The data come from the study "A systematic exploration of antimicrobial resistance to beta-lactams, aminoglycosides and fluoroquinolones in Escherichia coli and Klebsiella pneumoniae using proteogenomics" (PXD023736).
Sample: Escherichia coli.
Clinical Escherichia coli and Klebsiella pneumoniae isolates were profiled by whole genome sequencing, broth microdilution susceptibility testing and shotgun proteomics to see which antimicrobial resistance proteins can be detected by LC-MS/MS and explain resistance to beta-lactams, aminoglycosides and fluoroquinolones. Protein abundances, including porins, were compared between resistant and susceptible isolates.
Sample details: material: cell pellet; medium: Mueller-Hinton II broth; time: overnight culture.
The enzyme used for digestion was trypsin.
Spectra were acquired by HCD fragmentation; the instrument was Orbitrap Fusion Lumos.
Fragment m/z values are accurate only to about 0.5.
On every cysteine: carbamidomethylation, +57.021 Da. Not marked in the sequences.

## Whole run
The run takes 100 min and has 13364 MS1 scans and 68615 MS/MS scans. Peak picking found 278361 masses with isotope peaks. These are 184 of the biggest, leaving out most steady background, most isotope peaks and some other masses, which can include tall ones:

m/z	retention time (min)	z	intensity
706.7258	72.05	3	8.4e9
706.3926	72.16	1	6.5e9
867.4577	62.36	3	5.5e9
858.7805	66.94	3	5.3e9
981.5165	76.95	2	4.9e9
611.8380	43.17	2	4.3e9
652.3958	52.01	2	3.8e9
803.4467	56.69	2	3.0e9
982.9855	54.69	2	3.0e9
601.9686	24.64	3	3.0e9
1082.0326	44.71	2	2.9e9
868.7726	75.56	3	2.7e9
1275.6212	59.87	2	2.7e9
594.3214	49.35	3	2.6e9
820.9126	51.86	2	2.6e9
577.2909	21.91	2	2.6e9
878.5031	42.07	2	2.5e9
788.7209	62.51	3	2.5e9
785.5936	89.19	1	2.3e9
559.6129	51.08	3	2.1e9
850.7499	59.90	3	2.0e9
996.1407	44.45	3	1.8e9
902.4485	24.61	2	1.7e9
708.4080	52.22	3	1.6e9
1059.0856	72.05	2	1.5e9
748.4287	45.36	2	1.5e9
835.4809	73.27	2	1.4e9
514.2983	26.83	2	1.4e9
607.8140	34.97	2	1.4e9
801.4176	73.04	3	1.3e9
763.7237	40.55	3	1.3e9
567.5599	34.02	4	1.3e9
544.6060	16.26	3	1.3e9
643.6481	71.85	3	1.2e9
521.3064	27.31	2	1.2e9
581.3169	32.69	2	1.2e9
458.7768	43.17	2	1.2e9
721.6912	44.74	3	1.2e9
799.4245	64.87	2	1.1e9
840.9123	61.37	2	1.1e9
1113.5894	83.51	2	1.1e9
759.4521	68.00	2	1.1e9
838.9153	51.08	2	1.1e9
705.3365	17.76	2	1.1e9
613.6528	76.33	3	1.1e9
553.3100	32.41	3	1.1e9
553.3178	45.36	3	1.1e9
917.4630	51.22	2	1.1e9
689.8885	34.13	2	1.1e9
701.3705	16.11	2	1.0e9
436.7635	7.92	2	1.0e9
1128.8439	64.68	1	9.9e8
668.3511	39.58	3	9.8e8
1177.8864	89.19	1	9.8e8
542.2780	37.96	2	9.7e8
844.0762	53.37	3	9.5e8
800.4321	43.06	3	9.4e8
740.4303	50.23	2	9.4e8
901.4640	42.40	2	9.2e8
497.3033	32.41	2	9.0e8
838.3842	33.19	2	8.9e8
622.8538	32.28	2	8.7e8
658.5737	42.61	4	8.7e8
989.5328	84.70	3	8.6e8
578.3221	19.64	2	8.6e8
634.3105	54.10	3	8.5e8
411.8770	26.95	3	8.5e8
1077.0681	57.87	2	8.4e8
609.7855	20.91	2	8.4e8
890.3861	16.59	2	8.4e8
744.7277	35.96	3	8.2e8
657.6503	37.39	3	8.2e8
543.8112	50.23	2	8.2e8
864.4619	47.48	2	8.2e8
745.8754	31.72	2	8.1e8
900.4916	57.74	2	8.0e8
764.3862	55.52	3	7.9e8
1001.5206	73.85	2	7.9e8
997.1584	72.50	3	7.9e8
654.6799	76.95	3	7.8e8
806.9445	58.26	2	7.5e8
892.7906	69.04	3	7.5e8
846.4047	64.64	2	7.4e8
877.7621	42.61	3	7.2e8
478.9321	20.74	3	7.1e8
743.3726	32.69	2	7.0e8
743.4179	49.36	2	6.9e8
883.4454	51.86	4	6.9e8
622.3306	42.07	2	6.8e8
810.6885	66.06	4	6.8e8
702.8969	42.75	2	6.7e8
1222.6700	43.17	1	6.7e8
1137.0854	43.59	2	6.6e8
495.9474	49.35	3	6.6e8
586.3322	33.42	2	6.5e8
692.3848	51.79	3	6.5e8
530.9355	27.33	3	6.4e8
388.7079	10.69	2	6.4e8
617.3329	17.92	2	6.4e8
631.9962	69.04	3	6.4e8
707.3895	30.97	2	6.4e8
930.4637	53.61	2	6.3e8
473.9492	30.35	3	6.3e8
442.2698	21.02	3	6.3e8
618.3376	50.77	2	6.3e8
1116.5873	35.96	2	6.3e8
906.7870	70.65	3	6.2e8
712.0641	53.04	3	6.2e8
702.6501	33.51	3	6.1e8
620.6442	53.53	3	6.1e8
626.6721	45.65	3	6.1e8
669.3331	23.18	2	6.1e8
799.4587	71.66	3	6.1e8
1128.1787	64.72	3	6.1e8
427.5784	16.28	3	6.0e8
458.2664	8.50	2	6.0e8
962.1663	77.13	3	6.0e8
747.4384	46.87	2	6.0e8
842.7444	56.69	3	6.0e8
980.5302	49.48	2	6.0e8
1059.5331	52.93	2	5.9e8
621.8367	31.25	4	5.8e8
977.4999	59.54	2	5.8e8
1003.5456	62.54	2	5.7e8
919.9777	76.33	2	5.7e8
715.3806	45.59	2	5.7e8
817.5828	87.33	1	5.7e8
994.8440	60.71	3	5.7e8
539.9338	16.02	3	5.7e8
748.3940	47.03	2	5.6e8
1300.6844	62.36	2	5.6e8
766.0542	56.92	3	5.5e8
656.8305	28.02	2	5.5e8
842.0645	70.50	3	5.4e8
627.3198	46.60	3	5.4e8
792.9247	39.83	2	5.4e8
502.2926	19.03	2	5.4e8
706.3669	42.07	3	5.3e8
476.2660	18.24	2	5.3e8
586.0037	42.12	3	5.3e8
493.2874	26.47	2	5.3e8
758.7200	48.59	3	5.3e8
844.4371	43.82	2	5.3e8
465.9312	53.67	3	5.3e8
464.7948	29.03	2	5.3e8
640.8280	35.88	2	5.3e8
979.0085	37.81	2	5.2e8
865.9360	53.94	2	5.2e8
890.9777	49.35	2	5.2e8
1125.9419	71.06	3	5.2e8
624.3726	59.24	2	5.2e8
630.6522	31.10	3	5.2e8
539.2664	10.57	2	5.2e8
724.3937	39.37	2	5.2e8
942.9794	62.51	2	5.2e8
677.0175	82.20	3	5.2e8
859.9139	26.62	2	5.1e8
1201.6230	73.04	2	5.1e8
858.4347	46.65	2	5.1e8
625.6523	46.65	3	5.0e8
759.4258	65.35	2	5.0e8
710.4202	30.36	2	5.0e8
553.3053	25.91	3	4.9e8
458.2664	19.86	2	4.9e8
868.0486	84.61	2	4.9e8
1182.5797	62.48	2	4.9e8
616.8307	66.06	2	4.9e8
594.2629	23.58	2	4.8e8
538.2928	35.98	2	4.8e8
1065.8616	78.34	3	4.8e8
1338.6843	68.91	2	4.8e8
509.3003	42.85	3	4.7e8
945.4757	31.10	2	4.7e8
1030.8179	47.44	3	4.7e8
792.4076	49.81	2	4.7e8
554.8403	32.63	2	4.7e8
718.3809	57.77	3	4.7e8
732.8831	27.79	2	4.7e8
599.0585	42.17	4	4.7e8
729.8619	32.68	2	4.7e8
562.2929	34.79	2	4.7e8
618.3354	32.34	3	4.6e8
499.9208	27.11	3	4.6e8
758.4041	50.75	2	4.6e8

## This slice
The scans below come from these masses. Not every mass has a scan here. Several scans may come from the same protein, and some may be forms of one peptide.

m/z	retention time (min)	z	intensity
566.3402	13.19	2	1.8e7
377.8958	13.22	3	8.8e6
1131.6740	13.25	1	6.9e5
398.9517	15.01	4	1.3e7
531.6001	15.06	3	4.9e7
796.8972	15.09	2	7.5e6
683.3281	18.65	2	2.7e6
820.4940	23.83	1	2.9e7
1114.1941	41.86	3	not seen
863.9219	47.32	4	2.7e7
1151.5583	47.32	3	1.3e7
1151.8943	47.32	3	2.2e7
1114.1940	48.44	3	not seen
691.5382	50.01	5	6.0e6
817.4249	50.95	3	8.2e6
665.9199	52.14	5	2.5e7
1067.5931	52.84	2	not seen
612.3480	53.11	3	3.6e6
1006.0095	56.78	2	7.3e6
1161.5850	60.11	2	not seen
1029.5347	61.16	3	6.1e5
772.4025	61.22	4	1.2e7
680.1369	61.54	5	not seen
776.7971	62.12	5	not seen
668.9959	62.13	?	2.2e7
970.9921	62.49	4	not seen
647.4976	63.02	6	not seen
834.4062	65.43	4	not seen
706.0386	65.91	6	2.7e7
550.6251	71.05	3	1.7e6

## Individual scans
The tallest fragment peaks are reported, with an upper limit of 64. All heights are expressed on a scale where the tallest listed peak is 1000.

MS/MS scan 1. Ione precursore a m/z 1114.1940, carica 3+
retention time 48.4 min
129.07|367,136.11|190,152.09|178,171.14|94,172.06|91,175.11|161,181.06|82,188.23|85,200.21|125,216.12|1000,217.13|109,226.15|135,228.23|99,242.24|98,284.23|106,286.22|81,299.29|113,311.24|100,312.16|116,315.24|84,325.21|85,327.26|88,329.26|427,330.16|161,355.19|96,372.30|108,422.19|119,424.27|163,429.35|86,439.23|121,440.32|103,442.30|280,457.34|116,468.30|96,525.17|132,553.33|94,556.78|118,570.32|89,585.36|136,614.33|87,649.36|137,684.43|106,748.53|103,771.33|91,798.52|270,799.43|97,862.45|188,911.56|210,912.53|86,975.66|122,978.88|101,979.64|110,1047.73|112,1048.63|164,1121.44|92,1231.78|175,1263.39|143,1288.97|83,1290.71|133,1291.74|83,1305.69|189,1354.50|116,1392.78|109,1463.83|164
Sequence: TNLAGLMDGYFHHEASIEGGQHLNVNVM[Oxidation]NR, probable
Source protein: Formate acetyltransferase 1 (pflB, P09373)
Peak identities: 175.11: y1 | 649.36: y5 | 325.21: y5^2 | 748.53: y6 | 862.45: y7 | 975.66: y8 | 556.78: y9^2 | 1263.39: y22^2 | 216.12: b2 | 329.26: b3 | 457.34: b5 | 570.32: b6 | 311.24: b3-H2O | 312.16: b3-NH3 | 439.23: b5-H2O | 188.23: a2 | 372.30: a4 | 553.33: b6-NH3 or b15^3 | 136.11: Y immonium

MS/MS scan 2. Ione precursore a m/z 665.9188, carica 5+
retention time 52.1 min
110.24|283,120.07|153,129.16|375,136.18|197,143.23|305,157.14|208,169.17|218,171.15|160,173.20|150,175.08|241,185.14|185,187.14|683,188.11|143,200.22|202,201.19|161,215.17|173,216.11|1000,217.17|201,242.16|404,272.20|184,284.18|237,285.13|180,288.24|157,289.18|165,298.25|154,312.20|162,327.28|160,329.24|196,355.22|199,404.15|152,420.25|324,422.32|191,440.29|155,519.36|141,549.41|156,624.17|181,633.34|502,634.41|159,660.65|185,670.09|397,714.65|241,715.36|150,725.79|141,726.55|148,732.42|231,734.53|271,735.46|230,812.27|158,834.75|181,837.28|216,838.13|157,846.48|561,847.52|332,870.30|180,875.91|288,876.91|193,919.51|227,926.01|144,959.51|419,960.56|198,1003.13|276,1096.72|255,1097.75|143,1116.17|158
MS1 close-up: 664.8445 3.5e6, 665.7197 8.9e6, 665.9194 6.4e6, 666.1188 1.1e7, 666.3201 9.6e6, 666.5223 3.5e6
Sequence: TNLAGLMDGYFHHEASIEGGQHLNVNVMNR via the M+1 peak, favoured
Source protein: Formate acetyltransferase 1 (pflB, P09373), if the peptide is right
Peak identities: 175.08: y1 | 289.18: y2 | 420.25: y3 | 519.36: y4 | 633.34: y5 | 732.42: y6 | 846.48: y7 | 959.51: y8 | 1096.72: y9 | 670.09: y12^2 | 734.53: y13^2 | 834.75: y15^2 | 870.30: y16^2 | 1003.13: y18^2 | 216.11: b2 | 329.24: b3 | 157.14: y1-H2O | 272.20: y2-NH3 | 715.36: y6-NH3 | 312.20: b3-NH3 | 440.29: b5-NH3 | 110.24: H immonium | 120.07: F immonium | 136.18: Y immonium | 634.41: y5 13C | 847.52: y7 13C | 960.56: y8 13C | 1097.75: y9 13C

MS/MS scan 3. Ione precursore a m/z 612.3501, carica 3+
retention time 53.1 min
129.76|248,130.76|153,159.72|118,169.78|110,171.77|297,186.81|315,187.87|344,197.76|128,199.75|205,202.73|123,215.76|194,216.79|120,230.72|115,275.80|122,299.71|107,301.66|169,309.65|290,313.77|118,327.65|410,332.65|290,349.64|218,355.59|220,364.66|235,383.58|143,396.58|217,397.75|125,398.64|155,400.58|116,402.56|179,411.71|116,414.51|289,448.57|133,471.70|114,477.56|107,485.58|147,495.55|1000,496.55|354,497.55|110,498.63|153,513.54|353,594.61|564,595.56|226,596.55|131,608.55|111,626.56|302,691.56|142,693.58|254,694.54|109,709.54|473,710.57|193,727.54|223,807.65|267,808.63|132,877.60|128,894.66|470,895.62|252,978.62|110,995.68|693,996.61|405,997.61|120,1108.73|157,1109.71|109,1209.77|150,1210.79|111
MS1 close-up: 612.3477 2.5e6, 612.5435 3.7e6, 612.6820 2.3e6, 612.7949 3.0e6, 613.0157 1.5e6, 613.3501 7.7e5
Sequence: PTQSVLTITSNVVYGKK, secure
Source protein: Formate acetyltransferase 1 (pflB, P09373)
Peak identities: 495.55: y4 | 594.61: y5 | 693.58: y6 | 807.65: y7 | 894.66: y8 | 995.68: y9 | 498.63: y9^2 | 1108.73: y10 | 1209.77: y11 | 414.51: b4 | 513.54: b5 | 626.56: b6 | 727.54: b7 | 471.70: b9^2 | 477.56: y4-H2O | 608.55: b6-H2O | 709.54: b7-H2O | 496.55: y4 13C | 595.56: y5 13C | 694.54: y6 13C | 710.57: b7-H2O 13C | 808.63: y7 13C | 895.62: y8 13C | 996.61: y9 13C | 1109.71: y10 13C | 1210.79: y11 13C

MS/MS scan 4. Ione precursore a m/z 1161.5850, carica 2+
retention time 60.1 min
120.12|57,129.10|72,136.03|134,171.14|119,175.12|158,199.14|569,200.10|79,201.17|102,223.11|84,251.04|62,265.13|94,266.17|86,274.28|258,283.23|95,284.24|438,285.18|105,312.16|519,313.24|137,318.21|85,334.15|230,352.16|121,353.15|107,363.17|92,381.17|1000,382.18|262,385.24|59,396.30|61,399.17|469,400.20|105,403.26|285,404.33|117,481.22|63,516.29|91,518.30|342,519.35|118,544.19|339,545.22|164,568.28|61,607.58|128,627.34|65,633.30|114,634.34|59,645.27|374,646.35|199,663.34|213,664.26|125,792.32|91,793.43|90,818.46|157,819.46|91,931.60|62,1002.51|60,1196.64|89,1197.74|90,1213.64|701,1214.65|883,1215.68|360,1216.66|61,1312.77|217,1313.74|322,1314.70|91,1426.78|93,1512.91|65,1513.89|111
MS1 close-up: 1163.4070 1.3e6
Sequence: [Delta:H(2)C(2)]-DGISYTFSIVPNALGKDDEVR, probable
Source protein: Formate acetyltransferase 1 (pflB, P09373)
Peak identities: 175.12: y1 | 274.28: y2 | 403.26: y3 | 518.30: y4 | 633.30: y5 | 818.46: y7 | 931.60: y8 | 1002.51: y9 | 1213.64: y11 | 607.58: y11^2 | 1312.77: y12 | 1512.91: y14 | 199.14: b2 | 312.16: b3 | 399.17: b4 | 663.34: b6 | 385.24: y3-H2O | 1196.64: y11-NH3 | 381.17: b4-H2O | 544.19: b5-H2O | 645.27: b6-H2O | 792.32: b7-H2O | 171.14: a2 | 284.24: a3 | 120.12: F immonium | 136.03: Y immonium | 382.18: b4-H2O 13C | 400.20: b4 13C | 519.35: y4 13C | 545.22: b5-H2O 13C | 634.34: y5 13C | 646.35: b6-H2O 13C | 819.46: y7 13C

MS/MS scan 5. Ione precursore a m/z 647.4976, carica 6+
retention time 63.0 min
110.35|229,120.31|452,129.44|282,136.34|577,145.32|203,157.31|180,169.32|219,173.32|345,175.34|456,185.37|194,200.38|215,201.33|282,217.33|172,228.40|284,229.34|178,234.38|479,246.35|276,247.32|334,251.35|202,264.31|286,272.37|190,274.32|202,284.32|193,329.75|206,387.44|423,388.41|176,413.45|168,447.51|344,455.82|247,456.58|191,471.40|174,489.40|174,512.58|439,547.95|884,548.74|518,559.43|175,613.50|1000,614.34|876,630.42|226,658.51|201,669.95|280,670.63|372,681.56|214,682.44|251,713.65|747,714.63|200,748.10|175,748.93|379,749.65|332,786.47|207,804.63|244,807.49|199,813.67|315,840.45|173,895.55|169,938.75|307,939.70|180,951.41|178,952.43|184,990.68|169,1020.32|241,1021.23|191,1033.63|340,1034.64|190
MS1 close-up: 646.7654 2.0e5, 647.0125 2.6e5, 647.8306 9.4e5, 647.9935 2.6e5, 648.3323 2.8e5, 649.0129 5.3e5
Sequence: QYITALNIIHYMHDKYSYEASLMALHDRDVIR, secure
Source protein: Formate acetyltransferase 1 (pflB, P09373)
Peak identities: 175.34: y1 | 658.51: y5 | 329.75: y5^2 | 455.82: y7^2 | 512.58: y8^2 | 547.95: y9^2 | 613.50: y10^2 | 669.95: y11^2 | 713.65: y12^2 | 748.93: y13^2 | 813.67: y14^2 | 938.75: y16^2 | 786.47: b7-H2O | 387.44: y3 or y6^2 | 136.34: Y immonium

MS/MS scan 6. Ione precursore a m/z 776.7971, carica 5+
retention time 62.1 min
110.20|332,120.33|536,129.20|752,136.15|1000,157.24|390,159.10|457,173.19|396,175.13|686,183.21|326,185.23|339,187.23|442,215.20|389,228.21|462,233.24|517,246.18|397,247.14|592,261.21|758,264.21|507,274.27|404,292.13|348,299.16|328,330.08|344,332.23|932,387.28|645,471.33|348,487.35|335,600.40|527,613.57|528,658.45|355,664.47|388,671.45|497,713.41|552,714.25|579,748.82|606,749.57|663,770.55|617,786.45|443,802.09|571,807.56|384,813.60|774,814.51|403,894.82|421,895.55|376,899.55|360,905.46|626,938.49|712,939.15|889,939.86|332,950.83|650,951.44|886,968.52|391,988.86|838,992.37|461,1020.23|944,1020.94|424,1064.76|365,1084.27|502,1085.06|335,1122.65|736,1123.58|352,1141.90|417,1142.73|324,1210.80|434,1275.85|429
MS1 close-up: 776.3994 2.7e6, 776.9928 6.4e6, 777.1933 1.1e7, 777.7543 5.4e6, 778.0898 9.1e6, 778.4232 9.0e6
Same neutral mass as scan 5, in a different charge state. Recurring here: scan 5's y1, y5 and y16^2.
Sequence: QYITALNIIHYMHDKYSYEASLMALHDRDVIR, probable
Source protein: Formate acetyltransferase 1 (pflB, P09373)
Peak identities: 175.13: y1 | 387.28: y3 | 658.45: y5 | 938.49: y16^2 | 1020.23: y17^2 | 1084.27: y18^2 | 1141.90: y19^2 | 1275.85: y21^2 | 292.13: b2 | 264.21: a2 | 110.20: H immonium | 136.15: Y immonium

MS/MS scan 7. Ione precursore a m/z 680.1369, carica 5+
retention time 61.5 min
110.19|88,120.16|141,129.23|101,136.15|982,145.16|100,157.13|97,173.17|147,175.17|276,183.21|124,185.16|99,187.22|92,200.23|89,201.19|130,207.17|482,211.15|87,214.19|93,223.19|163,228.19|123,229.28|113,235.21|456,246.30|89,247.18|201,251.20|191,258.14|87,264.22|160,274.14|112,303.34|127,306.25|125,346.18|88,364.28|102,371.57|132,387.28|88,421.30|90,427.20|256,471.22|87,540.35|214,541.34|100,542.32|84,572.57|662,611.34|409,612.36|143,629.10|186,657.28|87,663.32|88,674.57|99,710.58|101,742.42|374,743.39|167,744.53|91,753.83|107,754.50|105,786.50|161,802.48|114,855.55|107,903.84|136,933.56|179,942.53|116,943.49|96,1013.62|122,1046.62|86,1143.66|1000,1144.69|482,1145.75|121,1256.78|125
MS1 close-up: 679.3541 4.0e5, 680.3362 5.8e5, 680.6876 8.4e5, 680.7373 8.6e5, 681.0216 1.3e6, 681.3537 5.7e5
Against scan 5, the neutral mass is about 483.29 Da lighter. The peaks in common include that scan's y1. Shifted by that mass, divided by the ion's charge: scan 5's y7^2 to 214.19 (y3^2 here), y9^2 to 306.25 (y5^2 here).
Sequence: QYITALNIIHYMHDKYSYEASLMALHDR, probable
Source protein: Formate acetyltransferase 1 (pflB, P09373)
Peak identities: 175.17: y1 | 427.20: y3 | 214.19: y3^2 | 540.35: y4 | 611.34: y5 | 306.25: y5^2 | 742.42: y6 | 855.55: y7 | 942.53: y8 | 1046.62: b17^2 | 157.13: y1-H2O | 274.14: b2-H2O | 387.28: b3-H2O | 786.50: b7-H2O | 264.22: a2 | 1013.62: y9 or b9-NH3 | 110.19: H immonium | 136.15: Y immonium | 541.34: y4 13C | 612.36: y5 13C | 743.39: y6 13C

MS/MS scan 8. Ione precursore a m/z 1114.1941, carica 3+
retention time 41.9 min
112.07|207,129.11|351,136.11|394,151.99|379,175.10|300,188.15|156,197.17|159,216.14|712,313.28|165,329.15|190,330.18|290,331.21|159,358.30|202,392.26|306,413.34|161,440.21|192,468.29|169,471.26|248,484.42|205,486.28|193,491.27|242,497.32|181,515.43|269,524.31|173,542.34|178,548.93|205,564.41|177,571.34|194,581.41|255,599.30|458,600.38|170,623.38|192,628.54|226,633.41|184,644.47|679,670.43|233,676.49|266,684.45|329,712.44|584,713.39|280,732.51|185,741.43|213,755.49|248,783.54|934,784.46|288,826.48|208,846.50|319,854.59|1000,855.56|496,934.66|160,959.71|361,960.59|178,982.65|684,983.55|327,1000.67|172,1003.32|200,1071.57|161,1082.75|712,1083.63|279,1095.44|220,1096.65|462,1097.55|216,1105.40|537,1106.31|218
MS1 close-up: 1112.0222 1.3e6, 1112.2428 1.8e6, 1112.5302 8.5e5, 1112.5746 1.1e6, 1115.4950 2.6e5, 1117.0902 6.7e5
The same precursor as scan 1, but 7 min earlier. A modification may sit on another residue here, which would move the fragments between the two sites. Recurring here: scan 1's b2, b3 and y1.
Sequence: TNLAGLM[Oxidation]DGYFHHEASIEGGQHLNVNVMNR, probable
Source protein: Formate acetyltransferase 1 (pflB, P09373)
Peak identities: 175.10: y1 | 633.41: y5 | 732.51: y6 | 846.50: y7 | 959.71: y8 | 1096.65: y9 | 548.93: y9^2 | 934.66: y17^2 | 623.38: y17^3 | 1003.32: y18^2 | 1071.57: y19^2 | 216.14: b2 | 329.15: b3 | 188.15: a2 | 136.11: Y immonium | 960.59: y8 13C | 1097.55: y9 13C

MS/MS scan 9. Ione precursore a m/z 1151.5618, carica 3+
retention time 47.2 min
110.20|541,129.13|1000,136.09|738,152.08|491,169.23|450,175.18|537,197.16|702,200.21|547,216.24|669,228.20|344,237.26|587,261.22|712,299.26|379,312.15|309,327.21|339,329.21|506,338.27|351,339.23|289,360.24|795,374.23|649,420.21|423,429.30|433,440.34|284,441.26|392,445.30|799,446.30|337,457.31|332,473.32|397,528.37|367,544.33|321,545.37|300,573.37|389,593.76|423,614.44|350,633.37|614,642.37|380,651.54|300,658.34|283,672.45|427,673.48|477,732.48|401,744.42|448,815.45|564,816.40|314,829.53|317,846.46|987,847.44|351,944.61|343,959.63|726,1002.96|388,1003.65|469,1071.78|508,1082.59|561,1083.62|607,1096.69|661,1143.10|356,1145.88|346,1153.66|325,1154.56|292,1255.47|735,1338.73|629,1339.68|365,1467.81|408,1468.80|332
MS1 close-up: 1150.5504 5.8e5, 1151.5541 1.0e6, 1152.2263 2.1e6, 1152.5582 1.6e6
Compared with scan 8, this peptide measures about 112.10 Da heavier. Recurring here: that scan's y1, y5, y6, y7, y8, y9, y18^2 and y19^2.
Sequence: KTNLAGLMDGYFHHEASIEGGQHLNVNVMNR, secure
Source protein: Formate acetyltransferase 1 (pflB, P09373)
Peak identities: 175.18: y1 | 420.21: y3 | 633.37: y5 | 732.48: y6 | 846.46: y7 | 959.63: y8 | 1096.69: y9 | 1338.73: y12 | 1467.81: y13 | 1002.96: y18^2 | 1071.78: y19^2 | 1255.47: y22^2 | 457.31: b4 | 528.37: b5 | 829.53: b8 | 944.61: b9 | 440.34: b4-NH3 | 1145.88: prec-H2O^3 | 110.20: H immonium | 136.09: Y immonium | 847.44: y7 13C | 1339.68: y12 13C | 1468.80: y13 13C

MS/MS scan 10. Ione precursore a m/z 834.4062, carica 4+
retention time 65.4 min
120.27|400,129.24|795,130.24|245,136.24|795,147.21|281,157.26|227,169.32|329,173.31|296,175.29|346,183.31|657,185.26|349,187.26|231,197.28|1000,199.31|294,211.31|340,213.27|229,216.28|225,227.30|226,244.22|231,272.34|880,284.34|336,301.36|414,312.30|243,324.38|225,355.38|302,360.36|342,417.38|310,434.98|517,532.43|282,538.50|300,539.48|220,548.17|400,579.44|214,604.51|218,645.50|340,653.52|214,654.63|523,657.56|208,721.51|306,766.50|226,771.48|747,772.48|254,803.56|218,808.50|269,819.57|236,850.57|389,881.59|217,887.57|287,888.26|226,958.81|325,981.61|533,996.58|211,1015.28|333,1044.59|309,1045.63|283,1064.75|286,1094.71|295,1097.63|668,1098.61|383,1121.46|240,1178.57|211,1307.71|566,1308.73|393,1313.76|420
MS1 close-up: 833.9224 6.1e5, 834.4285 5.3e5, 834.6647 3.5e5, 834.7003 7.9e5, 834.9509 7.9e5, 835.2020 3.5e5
Sequence: VKPIRDEDGLAIDFEIEGEYPQFGNNDPR via the M+1 peak, outside chance; or VKPIR[Deamidated]DEDGLAIDFEIEGEYPQFGNNDPR, outside chance
A deamidated peptide is hard to tell from a heavier isotope of the unmodified one.
Source protein: Formate acetyltransferase 1 (pflB, P09373), if the peptide is right
Peak identities, taking the likeliest candidate: 175.29: y1 | 272.34: y2 | 819.57: y7 | 1044.59: y9 | 604.51: y10^2 | 355.38: b6^2 | 1307.71: b12 | 654.63: b12^2 | 888.26: b23^3 | 157.26: y1-H2O | 120.27: F immonium | 136.24: Y immonium | 1308.73: b12 13C

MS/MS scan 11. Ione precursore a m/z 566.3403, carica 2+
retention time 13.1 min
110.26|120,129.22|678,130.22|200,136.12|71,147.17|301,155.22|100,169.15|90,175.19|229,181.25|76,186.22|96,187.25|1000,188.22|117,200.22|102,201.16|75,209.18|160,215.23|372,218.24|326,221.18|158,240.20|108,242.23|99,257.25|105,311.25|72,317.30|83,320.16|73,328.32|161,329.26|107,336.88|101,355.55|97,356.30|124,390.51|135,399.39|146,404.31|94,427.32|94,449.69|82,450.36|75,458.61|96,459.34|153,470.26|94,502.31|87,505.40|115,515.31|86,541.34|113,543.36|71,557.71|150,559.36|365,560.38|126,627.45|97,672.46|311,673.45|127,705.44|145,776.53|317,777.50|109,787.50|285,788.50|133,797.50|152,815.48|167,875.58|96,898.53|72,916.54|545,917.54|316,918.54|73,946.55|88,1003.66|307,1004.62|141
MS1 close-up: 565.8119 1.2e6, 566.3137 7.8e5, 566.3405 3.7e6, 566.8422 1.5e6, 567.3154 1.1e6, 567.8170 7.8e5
Sequence: KGAVASLTSVAK, secure
Source protein: Formate acetyltransferase 1 (pflB, P09373) (or a close relative)
Peak identities: 147.17: y1 | 218.24: y2 | 317.30: y3 | 404.31: y4 | 505.40: y5 | 705.44: y7 | 776.53: y8 | 875.58: y9 | 946.55: y10 | 1003.66: y11 | 502.31: y11^2 | 186.22: b2 | 257.25: b3 | 356.30: b4 | 427.32: b5 | 627.45: b7 | 815.48: b9 | 129.22: y1-H2O | 200.22: y2-H2O | 169.15: b2-NH3 | 240.20: b3-NH3 | 797.50: b9-H2O | 328.32: a4 | 787.50: a9 | 399.39: a5 or b9-H2O^2 | 777.50: y8 13C | 1004.62: y11 13C

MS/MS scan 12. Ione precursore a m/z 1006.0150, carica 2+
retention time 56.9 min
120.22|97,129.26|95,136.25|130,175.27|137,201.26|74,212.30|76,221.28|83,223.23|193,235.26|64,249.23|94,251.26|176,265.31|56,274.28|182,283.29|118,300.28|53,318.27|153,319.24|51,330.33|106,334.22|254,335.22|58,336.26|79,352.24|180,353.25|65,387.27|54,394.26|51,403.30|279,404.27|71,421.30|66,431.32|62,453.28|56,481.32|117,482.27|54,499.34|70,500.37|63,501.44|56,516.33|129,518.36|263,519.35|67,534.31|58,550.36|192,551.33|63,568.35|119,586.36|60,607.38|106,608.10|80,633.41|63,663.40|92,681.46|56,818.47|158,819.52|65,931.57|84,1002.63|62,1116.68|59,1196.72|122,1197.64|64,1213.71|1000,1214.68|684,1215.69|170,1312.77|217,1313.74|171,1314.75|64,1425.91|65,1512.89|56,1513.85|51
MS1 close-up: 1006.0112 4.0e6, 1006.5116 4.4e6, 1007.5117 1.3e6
Against scan 4, this peptide measures about 311.14 Da lighter. Recurring here: that scan's y5, y7, y8, y9, y11, y11^2, y12 and y14. Shifted by that mass: that scan's b6 to 352.24 (b3 here).
Sequence: SYTFSIVPNALGKDDEVR, secure
Source protein: Formate acetyltransferase 1 (pflB, P09373)
Peak identities: 175.27: y1 | 274.28: y2 | 403.30: y3 | 518.36: y4 | 633.41: y5 | 818.47: y7 | 931.57: y8 | 1002.63: y9 | 1116.68: y10 | 1213.71: y11 | 607.38: y11^2 | 1312.77: y12 | 1425.91: y13 | 1512.89: y14 | 251.26: b2 | 352.24: b3 | 499.34: b4 | 586.36: b5 | 1196.72: y11-NH3 | 334.22: b3-H2O | 481.32: b4-H2O | 568.35: b5-H2O | 681.46: b6-H2O | 223.23: a2 | 120.22: F immonium | 136.25: Y immonium | 404.27: y3 13C | 519.35: y4 13C | 819.52: y7 13C | 1197.64: y11-NH3 13C | 1214.68: y11 13C | 1313.74: y12 13C | 1513.85: y14 13C

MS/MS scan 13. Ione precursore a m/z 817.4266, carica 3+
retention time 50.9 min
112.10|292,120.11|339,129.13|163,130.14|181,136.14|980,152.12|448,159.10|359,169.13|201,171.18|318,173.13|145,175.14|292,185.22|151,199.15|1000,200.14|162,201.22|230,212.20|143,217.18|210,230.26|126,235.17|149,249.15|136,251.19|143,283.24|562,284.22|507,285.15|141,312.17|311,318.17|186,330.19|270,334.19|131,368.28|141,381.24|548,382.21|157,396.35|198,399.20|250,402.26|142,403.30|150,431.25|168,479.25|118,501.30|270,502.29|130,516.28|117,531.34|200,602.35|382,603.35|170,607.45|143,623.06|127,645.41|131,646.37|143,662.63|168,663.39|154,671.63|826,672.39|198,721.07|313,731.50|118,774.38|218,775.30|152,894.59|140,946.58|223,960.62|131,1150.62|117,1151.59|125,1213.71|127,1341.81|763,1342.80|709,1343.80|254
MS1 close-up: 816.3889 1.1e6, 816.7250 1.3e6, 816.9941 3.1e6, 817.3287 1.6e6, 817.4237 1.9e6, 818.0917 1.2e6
Relative to scan 4, this peptide measures about 128.10 Da heavier. The peaks in common include scan 4's b2, b3 and b4. Moved by the same mass: scan 4's y2 to 402.26 (y3 here), y3 to 531.34 (y4 here), y4 to 646.37 (y5 here), y7 to 946.58 (y8 here), y11 to 1341.81 (y12 here).
Sequence: [Delta:H(2)C(2)]-DGISYTFSIVPNALGKDDEVRK, probable
Source protein: Formate acetyltransferase 1 (pflB, P09373)
Peak identities: 152.12: y2^2 | 402.26: y3 | 531.34: y4 | 646.37: y5 | 946.58: y8 | 623.06: y11^2 | 1341.81: y12 | 671.63: y12^2 | 721.07: y13^2 | 199.15: b2 | 312.17: b3 | 399.20: b4 | 960.62: b18^2 | 129.13: y1-H2O | 130.14: y1-NH3 | 645.41: b6-H2O | 171.18: a2 | 381.24: b4-H2O or y6^2 | 120.11: F immonium | 136.14: Y immonium | 1342.80: y12 13C

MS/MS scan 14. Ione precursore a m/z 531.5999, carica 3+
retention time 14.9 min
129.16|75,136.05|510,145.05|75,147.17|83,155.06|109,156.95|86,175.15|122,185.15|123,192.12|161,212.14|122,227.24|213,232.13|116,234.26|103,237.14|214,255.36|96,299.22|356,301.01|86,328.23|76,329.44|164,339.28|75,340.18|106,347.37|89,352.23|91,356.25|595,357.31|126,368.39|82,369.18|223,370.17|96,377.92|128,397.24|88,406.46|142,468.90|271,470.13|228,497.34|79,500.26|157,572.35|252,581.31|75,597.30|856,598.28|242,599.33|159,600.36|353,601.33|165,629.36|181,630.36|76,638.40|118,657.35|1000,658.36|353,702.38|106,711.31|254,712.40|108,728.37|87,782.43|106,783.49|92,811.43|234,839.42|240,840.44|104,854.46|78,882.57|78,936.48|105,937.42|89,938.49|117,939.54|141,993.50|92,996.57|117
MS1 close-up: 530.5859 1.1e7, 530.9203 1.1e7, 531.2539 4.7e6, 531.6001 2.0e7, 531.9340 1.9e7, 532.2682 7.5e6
Sequence: RAGAPFGPGANPMHGR, secure
Source protein: Formate acetyltransferase 1 (pflB, P09373)
Peak identities: 175.15: y1 | 232.13: y2 | 369.18: y3 | 185.15: y3^2 | 500.26: y4 | 597.30: y5 | 299.22: y5^2 | 711.31: y6 | 782.43: y7 | 839.42: y8 | 936.48: y9 | 468.90: y9^2 | 993.50: y10 | 497.34: y10^2 | 356.25: b4 | 227.24: b5^2 | 600.36: b6 | 657.35: b7 | 329.44: b7^2 | 377.92: b8^2 | 811.43: b9 | 406.46: b9^2 | 882.57: b10 | 996.57: b11 | 339.28: b4-NH3 | 397.24: b9-H2O^2 | 129.16: a1 | 328.23: a4 | 572.35: a6 | 629.36: a7 | 854.46: a10 | 357.31: b4 13C | 598.28: y5 13C | 601.33: b6 13C | 658.36: b7 13C | 712.40: y6 13C | 840.44: y8 13C

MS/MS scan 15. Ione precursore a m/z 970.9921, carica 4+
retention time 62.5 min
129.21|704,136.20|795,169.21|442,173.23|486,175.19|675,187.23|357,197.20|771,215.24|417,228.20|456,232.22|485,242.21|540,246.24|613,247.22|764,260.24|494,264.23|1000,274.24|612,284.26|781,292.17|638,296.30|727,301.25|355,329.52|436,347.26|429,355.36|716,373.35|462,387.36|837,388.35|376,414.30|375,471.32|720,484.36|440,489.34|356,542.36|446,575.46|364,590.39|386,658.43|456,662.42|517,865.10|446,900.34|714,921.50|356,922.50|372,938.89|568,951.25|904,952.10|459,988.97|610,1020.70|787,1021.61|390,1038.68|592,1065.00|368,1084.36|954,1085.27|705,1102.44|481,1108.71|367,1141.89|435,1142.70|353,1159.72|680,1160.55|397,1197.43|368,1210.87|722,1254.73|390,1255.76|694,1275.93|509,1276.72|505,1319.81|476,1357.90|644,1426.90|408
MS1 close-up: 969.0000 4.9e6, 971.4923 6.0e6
Sequence: QYITALNIIHYMHDKYSYEASLMALHDRDVIR via the M+1 peak, uncertain
Source protein: Formate acetyltransferase 1 (pflB, P09373), if the peptide is right
Peak identities: 175.19: y1 | 387.36: y3 | 658.43: y5 | 938.89: y16^2 | 1084.36: y18^2 | 1141.89: y19^2 | 1275.93: y21^2 | 292.17: b2 | 921.50: b15^2 | 264.23: a2 | 136.20: Y immonium

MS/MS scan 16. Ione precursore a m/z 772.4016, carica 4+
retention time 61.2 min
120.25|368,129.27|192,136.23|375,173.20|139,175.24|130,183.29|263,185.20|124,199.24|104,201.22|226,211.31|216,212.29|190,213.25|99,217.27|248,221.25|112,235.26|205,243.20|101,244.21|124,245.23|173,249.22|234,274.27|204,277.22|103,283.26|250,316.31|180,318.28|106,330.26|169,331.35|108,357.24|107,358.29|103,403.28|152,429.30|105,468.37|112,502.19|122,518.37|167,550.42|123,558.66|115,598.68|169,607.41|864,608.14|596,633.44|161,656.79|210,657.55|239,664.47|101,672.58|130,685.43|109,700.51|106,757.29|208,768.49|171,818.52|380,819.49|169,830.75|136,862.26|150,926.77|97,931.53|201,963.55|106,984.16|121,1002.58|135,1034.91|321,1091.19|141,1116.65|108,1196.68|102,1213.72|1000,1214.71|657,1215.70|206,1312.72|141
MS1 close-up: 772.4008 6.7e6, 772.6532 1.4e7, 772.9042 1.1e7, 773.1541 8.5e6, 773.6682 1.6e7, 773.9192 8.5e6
Against scan 12, this peptide measures about 1075.56 Da heavier. The peaks in common include that scan's y5, y7, y8, y9, y10, y11, y11^2 and y12.
Sequence: LPFAYAKDGISYTFSIVPNALGKDDEVR, secure
Source protein: Formate acetyltransferase 1 (pflB, P09373)
Peak identities: 175.24: y1 | 274.27: y2 | 403.28: y3 | 518.37: y4 | 633.44: y5 | 818.52: y7 | 931.53: y8 | 1002.58: y9 | 1116.65: y10 | 1213.72: y11 | 607.41: y11^2 | 1312.72: y12 | 757.29: y14^2 | 830.75: y15^2 | 1091.19: y20^2 | 211.31: b2 | 429.30: b4 | 963.55: b9 | 1196.68: y11-NH3 | 183.29: a2 | 330.26: a3 | 120.25: F immonium | 136.23: Y immonium | 819.49: y7 13C | 1214.71: y11 13C

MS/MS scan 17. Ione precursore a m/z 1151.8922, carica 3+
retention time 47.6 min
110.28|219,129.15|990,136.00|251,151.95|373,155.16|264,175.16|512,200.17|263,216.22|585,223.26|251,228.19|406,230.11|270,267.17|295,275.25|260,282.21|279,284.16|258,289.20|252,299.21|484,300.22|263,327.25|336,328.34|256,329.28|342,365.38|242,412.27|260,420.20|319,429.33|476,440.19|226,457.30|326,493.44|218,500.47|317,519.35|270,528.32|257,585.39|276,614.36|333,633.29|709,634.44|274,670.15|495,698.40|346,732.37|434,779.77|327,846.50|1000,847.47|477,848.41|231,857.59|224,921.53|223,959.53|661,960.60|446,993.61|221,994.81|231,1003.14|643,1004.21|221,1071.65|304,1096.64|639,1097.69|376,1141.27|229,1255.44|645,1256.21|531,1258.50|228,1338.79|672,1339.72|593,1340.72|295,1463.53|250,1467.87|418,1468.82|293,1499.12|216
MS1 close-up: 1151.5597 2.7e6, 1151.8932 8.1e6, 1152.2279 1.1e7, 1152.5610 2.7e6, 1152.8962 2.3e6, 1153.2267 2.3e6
Sequence: KTNLAGLMDGYFHHEASIEGGQHLNVNVMNR via the M+1 peak, favoured; or KTNLAGLMDGYFHHEASIEGGQHLN[Deamidated]VNVMNR, outside chance
Source protein: Formate acetyltransferase 1 (pflB, P09373)
Peak identities, taking the likeliest candidate: 175.16: y1 | 289.20: y2 | 420.20: y3 | 519.35: y4 | 633.29: y5 | 732.37: y6 | 846.50: y7 | 959.53: y8 | 1096.64: y9 | 1338.79: y12 | 670.15: y12^2 | 1003.14: y18^2 | 1071.65: y19^2 | 1255.44: y22^2 | 1463.53: y26^2 | 1499.12: y27^2 | 230.11: b2 | 457.30: b4 | 528.32: b5 | 585.39: b6 | 698.40: b7 | 993.61: b18^2 | 327.25: b3-NH3 | 440.19: b4-NH3 | 1467.87: b27^2 or y13 | 110.28: H immonium | 136.00: Y immonium | 634.44: y5 13C | 847.47: y7 13C | 960.60: y8 13C | 1097.69: y9 13C | 1339.72: y12 13C

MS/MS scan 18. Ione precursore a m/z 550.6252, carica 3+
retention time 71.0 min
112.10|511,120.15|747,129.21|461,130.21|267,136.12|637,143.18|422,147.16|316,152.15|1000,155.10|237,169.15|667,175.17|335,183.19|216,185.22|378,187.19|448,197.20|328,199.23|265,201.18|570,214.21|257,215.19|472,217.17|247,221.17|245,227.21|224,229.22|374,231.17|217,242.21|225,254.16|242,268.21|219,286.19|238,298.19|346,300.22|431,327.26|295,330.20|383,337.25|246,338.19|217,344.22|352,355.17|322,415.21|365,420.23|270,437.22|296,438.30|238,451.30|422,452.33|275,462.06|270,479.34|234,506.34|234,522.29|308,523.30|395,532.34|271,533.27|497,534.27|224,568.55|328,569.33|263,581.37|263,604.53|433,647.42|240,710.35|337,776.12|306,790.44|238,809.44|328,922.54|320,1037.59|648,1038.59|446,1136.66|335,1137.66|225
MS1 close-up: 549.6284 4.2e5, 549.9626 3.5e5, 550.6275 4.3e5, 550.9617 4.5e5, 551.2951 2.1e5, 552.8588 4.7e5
Sequence: VDDLAVDLVERFMK, secure
Source protein: Formate acetyltransferase 1 (pflB, P09373)
Peak identities: 147.16: y1 | 581.37: y4 | 710.35: y5 | 809.44: y6 | 922.54: y7 | 1037.59: y8 | 1136.66: y9 | 604.53: y10^2 | 479.34: y12^3 | 776.12: y13^2 | 215.19: b2 | 330.20: b3 | 187.19: a2 | 462.06: y7^2 or b9-H2O^2 | 120.15: F immonium | 1038.59: y8 13C | 1137.66: y9 13C

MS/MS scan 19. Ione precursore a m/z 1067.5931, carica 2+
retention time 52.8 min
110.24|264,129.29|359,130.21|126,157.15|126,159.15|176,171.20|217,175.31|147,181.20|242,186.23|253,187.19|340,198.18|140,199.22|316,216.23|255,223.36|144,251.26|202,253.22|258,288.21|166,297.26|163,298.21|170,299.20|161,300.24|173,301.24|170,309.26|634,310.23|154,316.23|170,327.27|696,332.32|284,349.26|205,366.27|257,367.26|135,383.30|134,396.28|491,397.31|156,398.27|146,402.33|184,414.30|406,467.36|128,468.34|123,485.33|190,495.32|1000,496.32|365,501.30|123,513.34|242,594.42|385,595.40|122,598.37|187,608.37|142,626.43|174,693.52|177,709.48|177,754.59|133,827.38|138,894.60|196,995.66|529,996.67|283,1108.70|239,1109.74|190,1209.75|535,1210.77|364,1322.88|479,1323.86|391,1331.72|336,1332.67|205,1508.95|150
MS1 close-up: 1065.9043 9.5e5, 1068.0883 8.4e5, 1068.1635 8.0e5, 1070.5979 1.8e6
Compared with scan 3, this peptide measures about 299.14 Da heavier. Shared peaks include scan 3's y4, y5, y6, y8, y9, y10 and y11.
Sequence: DAIPTQSVLTITSNVVYGKK, secure
Source protein: Formate acetyltransferase 1 (pflB, P09373)
Peak identities: 332.32: y3 | 495.32: y4 | 594.42: y5 | 693.52: y6 | 894.60: y8 | 995.66: y9 | 1108.70: y10 | 1209.75: y11 | 1322.88: y12 | 1508.95: y14 | 187.19: b2 | 300.24: b3 | 397.31: b4 | 626.43: b6 | 608.37: b6-H2O | 159.15: a2 | 598.37: a6 | 496.32: y4 13C | 595.40: y5 13C | 996.67: y9 13C | 1109.74: y10 13C | 1210.77: y11 13C | 1323.86: y12 13C

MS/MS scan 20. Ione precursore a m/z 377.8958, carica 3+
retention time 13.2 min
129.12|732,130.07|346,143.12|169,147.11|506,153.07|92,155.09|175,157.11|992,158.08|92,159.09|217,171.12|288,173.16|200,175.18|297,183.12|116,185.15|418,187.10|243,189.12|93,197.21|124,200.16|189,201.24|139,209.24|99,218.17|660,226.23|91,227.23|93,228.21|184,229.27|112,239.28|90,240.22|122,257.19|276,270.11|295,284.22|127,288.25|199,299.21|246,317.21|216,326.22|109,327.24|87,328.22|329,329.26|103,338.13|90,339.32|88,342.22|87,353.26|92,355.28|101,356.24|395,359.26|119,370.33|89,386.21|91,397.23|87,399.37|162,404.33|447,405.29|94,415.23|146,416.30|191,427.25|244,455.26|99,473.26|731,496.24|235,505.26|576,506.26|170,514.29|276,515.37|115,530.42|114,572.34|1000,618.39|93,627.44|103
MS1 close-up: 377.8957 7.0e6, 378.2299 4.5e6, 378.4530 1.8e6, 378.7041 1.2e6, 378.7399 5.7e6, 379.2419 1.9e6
The same neutral mass as scan 11, at another charge and at about the same time. Recurring here: that scan's b4, b5, b7, y1, y2, y3, y4 and y5.
Sequence: KGAVASLTSVAK, secure
Source protein: Formate acetyltransferase 1 (pflB, P09373) (or a close relative)
Peak identities: 147.11: y1 | 218.17: y2 | 317.21: y3 | 404.33: y4 | 505.26: y5 | 618.39: y6 | 353.26: y7^2 | 257.19: b3 | 356.24: b4 | 427.25: b5 | 514.29: b6 | 627.44: b7 | 200.16: y2-H2O | 299.21: y3-H2O | 386.21: y4-H2O | 129.12: y1-H2O or b3^2 | 405.29: y4 13C | 506.26: y5 13C | 515.37: b6 13C

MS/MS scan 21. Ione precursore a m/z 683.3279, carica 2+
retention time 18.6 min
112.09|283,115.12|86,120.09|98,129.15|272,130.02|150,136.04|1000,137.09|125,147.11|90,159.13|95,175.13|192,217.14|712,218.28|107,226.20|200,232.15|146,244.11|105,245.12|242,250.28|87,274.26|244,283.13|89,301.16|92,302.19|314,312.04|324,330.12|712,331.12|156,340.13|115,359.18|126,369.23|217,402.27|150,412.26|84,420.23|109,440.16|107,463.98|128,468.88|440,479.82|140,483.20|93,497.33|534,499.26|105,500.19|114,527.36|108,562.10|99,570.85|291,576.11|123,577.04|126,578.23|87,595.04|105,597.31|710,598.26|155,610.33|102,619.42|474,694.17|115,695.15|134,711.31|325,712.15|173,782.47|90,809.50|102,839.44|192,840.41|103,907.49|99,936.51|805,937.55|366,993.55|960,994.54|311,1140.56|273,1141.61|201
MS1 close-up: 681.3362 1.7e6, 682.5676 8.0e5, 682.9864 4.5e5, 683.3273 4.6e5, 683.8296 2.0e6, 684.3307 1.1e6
Compared with scan 14, the neutral mass is about 227.14 Da lighter. The peaks in common include that scan's y5, y6, y7, y8, y9, y9^2, y10 and y10^2. Moved by the same mass: that scan's b4 to 129.15 (b2 here).
Sequence: GAPFGPGANPMHGR, secure
Source protein: Formate acetyltransferase 1 (pflB, P09373)
Peak identities: 175.13: y1 | 232.15: y2 | 369.23: y3 | 500.19: y4 | 597.31: y5 | 711.31: y6 | 782.47: y7 | 839.44: y8 | 420.23: y8^2 | 936.51: y9 | 468.88: y9^2 | 993.55: y10 | 497.33: y10^2 | 1140.56: y11 | 570.85: y11^2 | 619.42: y12^2 | 129.15: b2 | 226.20: b3 | 527.36: b6 | 483.20: y4-NH3 | 412.26: b5-H2O | 402.27: a5 | 499.26: a6 | 120.09: F immonium | 598.26: y5 13C | 712.15: y6 13C | 840.41: y8 13C | 937.55: y9 13C | 994.54: y10 13C | 1141.61: y11 13C

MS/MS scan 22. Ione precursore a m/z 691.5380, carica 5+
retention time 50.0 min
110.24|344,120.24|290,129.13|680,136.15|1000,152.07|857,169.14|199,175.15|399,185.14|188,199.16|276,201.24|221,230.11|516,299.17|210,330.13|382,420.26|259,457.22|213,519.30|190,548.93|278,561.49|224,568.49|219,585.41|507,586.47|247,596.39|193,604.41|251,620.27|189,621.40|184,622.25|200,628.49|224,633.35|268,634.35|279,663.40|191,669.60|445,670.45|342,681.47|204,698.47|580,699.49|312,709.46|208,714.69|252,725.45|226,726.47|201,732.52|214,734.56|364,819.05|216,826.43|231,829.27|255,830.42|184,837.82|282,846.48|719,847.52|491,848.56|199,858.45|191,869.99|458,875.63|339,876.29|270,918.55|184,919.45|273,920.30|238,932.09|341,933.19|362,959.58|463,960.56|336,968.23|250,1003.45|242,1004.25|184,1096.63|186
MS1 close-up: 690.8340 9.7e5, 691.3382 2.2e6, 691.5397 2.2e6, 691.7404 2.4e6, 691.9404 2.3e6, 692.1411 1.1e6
Sequence: KTNLAGLMDGYFHHEASIEGGQHLNVNVMNR via the M+1 peak, favoured; or KTN[Deamidated]LAGLMDGYFHHEASIEGGQHLNVNVMNR, outside chance
A deamidated peptide is hard to tell from a heavier isotope of the unmodified one.
Source protein: Formate acetyltransferase 1 (pflB, P09373), if the peptide is right
Peak identities, taking the likeliest candidate: 175.15: y1 | 420.26: y3 | 519.30: y4 | 633.35: y5 | 732.52: y6 | 846.48: y7 | 959.58: y8 | 1096.63: y9 | 548.93: y9^2 | 734.56: y13^2 | 869.99: y16^2 | 1003.45: y18^2 | 875.63: y23^3 | 919.45: y24^3 | 230.11: b2 | 457.22: b4 | 585.41: b6 | 698.47: b7 | 681.47: b7-NH3 | 110.24: H immonium | 120.24: F immonium | 136.15: Y immonium | 586.47: b6 13C | 699.49: b7 13C | 847.52: y7 13C | 960.56: y8 13C

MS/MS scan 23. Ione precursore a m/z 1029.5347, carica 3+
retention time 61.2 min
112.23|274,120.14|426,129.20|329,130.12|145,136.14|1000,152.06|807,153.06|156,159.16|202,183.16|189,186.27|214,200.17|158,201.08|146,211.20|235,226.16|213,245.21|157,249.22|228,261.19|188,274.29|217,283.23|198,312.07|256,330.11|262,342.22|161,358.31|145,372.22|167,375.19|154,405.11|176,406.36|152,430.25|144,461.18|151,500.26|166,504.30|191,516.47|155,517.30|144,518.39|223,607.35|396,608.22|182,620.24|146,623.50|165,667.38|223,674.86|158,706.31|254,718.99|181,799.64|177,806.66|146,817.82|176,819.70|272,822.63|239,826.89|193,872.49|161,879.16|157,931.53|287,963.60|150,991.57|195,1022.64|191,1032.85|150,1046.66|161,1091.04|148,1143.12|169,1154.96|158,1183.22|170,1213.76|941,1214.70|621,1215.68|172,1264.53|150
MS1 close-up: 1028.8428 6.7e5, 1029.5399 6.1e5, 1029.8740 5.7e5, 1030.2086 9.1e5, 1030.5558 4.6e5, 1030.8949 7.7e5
The same neutral mass as scan 16, in a different charge state and at about the same time. The peaks in common include that scan's b2, b9, y2, y4, y8, y11, y11^2 and y20^2.
Sequence: LPFAYAKDGISYTFSIVPNALGKDDEVR, probable
Source protein: Formate acetyltransferase 1 (pflB, P09373)
Peak identities: 274.29: y2 | 518.39: y4 | 931.53: y8 | 1213.76: y11 | 607.35: y11^2 | 1091.04: y20^2 | 211.20: b2 | 358.31: b3 | 963.60: b9 | 822.63: b15-H2O^2 | 879.16: b16-H2O^2 | 183.16: a2 | 120.14: F immonium | 136.14: Y immonium | 1214.70: y11 13C

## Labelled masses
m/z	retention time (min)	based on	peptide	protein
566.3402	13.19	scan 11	KGAVASLTSVAK	pflB (or a close relative)
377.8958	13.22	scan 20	KGAVASLTSVAK	pflB (or a close relative)
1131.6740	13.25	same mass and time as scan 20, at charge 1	KGAVASLTSVAK	pflB (or a close relative)
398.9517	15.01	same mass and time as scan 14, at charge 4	RAGAPFGPGANPMHGR	pflB
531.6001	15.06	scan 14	RAGAPFGPGANPMHGR	pflB
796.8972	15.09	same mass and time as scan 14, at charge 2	RAGAPFGPGANPMHGR	pflB
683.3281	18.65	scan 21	GAPFGPGANPMHGR	pflB
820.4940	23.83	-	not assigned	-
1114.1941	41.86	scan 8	TNLAGLM[Oxidation]DGYFHHEASIEGGQHLNVNVMNR	pflB
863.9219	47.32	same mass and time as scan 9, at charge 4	KTNLAGLMDGYFHHEASIEGGQHLNVNVMNR	pflB
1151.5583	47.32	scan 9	KTNLAGLMDGYFHHEASIEGGQHLNVNVMNR	pflB
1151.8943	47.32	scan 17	KTNLAGLMDGYFHHEASIEGGQHLNVNVMNR via the M+1 peak (modification uncertain)	pflB
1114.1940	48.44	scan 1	TNLAGLMDGYFHHEASIEGGQHLNVNVM[Oxidation]NR	pflB
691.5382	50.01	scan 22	KTNLAGLMDGYFHHEASIEGGQHLNVNVMNR via the M+1 peak (uncertain)	pflB, if the peptide is right
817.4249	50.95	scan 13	[Delta:H(2)C(2)]-DGISYTFSIVPNALGKDDEVRK	pflB
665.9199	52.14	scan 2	TNLAGLMDGYFHHEASIEGGQHLNVNVMNR via the M+1 peak (uncertain)	pflB, if the peptide is right
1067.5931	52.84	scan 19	DAIPTQSVLTITSNVVYGKK	pflB
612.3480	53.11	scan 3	PTQSVLTITSNVVYGKK	pflB
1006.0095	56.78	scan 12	SYTFSIVPNALGKDDEVR	pflB
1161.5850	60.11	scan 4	[Delta:H(2)C(2)]-DGISYTFSIVPNALGKDDEVR	pflB
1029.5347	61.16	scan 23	LPFAYAKDGISYTFSIVPNALGKDDEVR	pflB
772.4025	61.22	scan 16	LPFAYAKDGISYTFSIVPNALGKDDEVR	pflB
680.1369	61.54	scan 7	QYITALNIIHYMHDKYSYEASLMALHDR	pflB
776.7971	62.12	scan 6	QYITALNIIHYMHDKYSYEASLMALHDRDVIR	pflB
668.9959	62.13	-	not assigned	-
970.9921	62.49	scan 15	QYITALNIIHYMHDKYSYEASLMALHDRDVIR via the M+1 peak (uncertain)	pflB, if the peptide is right
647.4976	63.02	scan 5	QYITALNIIHYMHDKYSYEASLMALHDRDVIR	pflB
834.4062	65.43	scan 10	VKPIRDEDGLAIDFEIEGEYPQFGNNDPR via the M+1 peak (only a guess)	pflB, if the peptide is right
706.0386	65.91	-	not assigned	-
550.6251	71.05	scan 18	VDDLAVDLVERFMK	pflB

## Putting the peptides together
- Scans 1, 3, 4, 5, 6, 7, 8, 9, 11, 12, 13, 14, 16, 17, 18, 19, 20, 21 and 23: 14 peptides of Formate acetyltransferase 1 (pflB, P09373). These scans cover residues 490-521, 574-587, 597-616, 625-640 and 643-713 of its 760 residues. 1 of the peptides could also come from a close relative. Scans 2, 10, 15 and 22 may belong here too.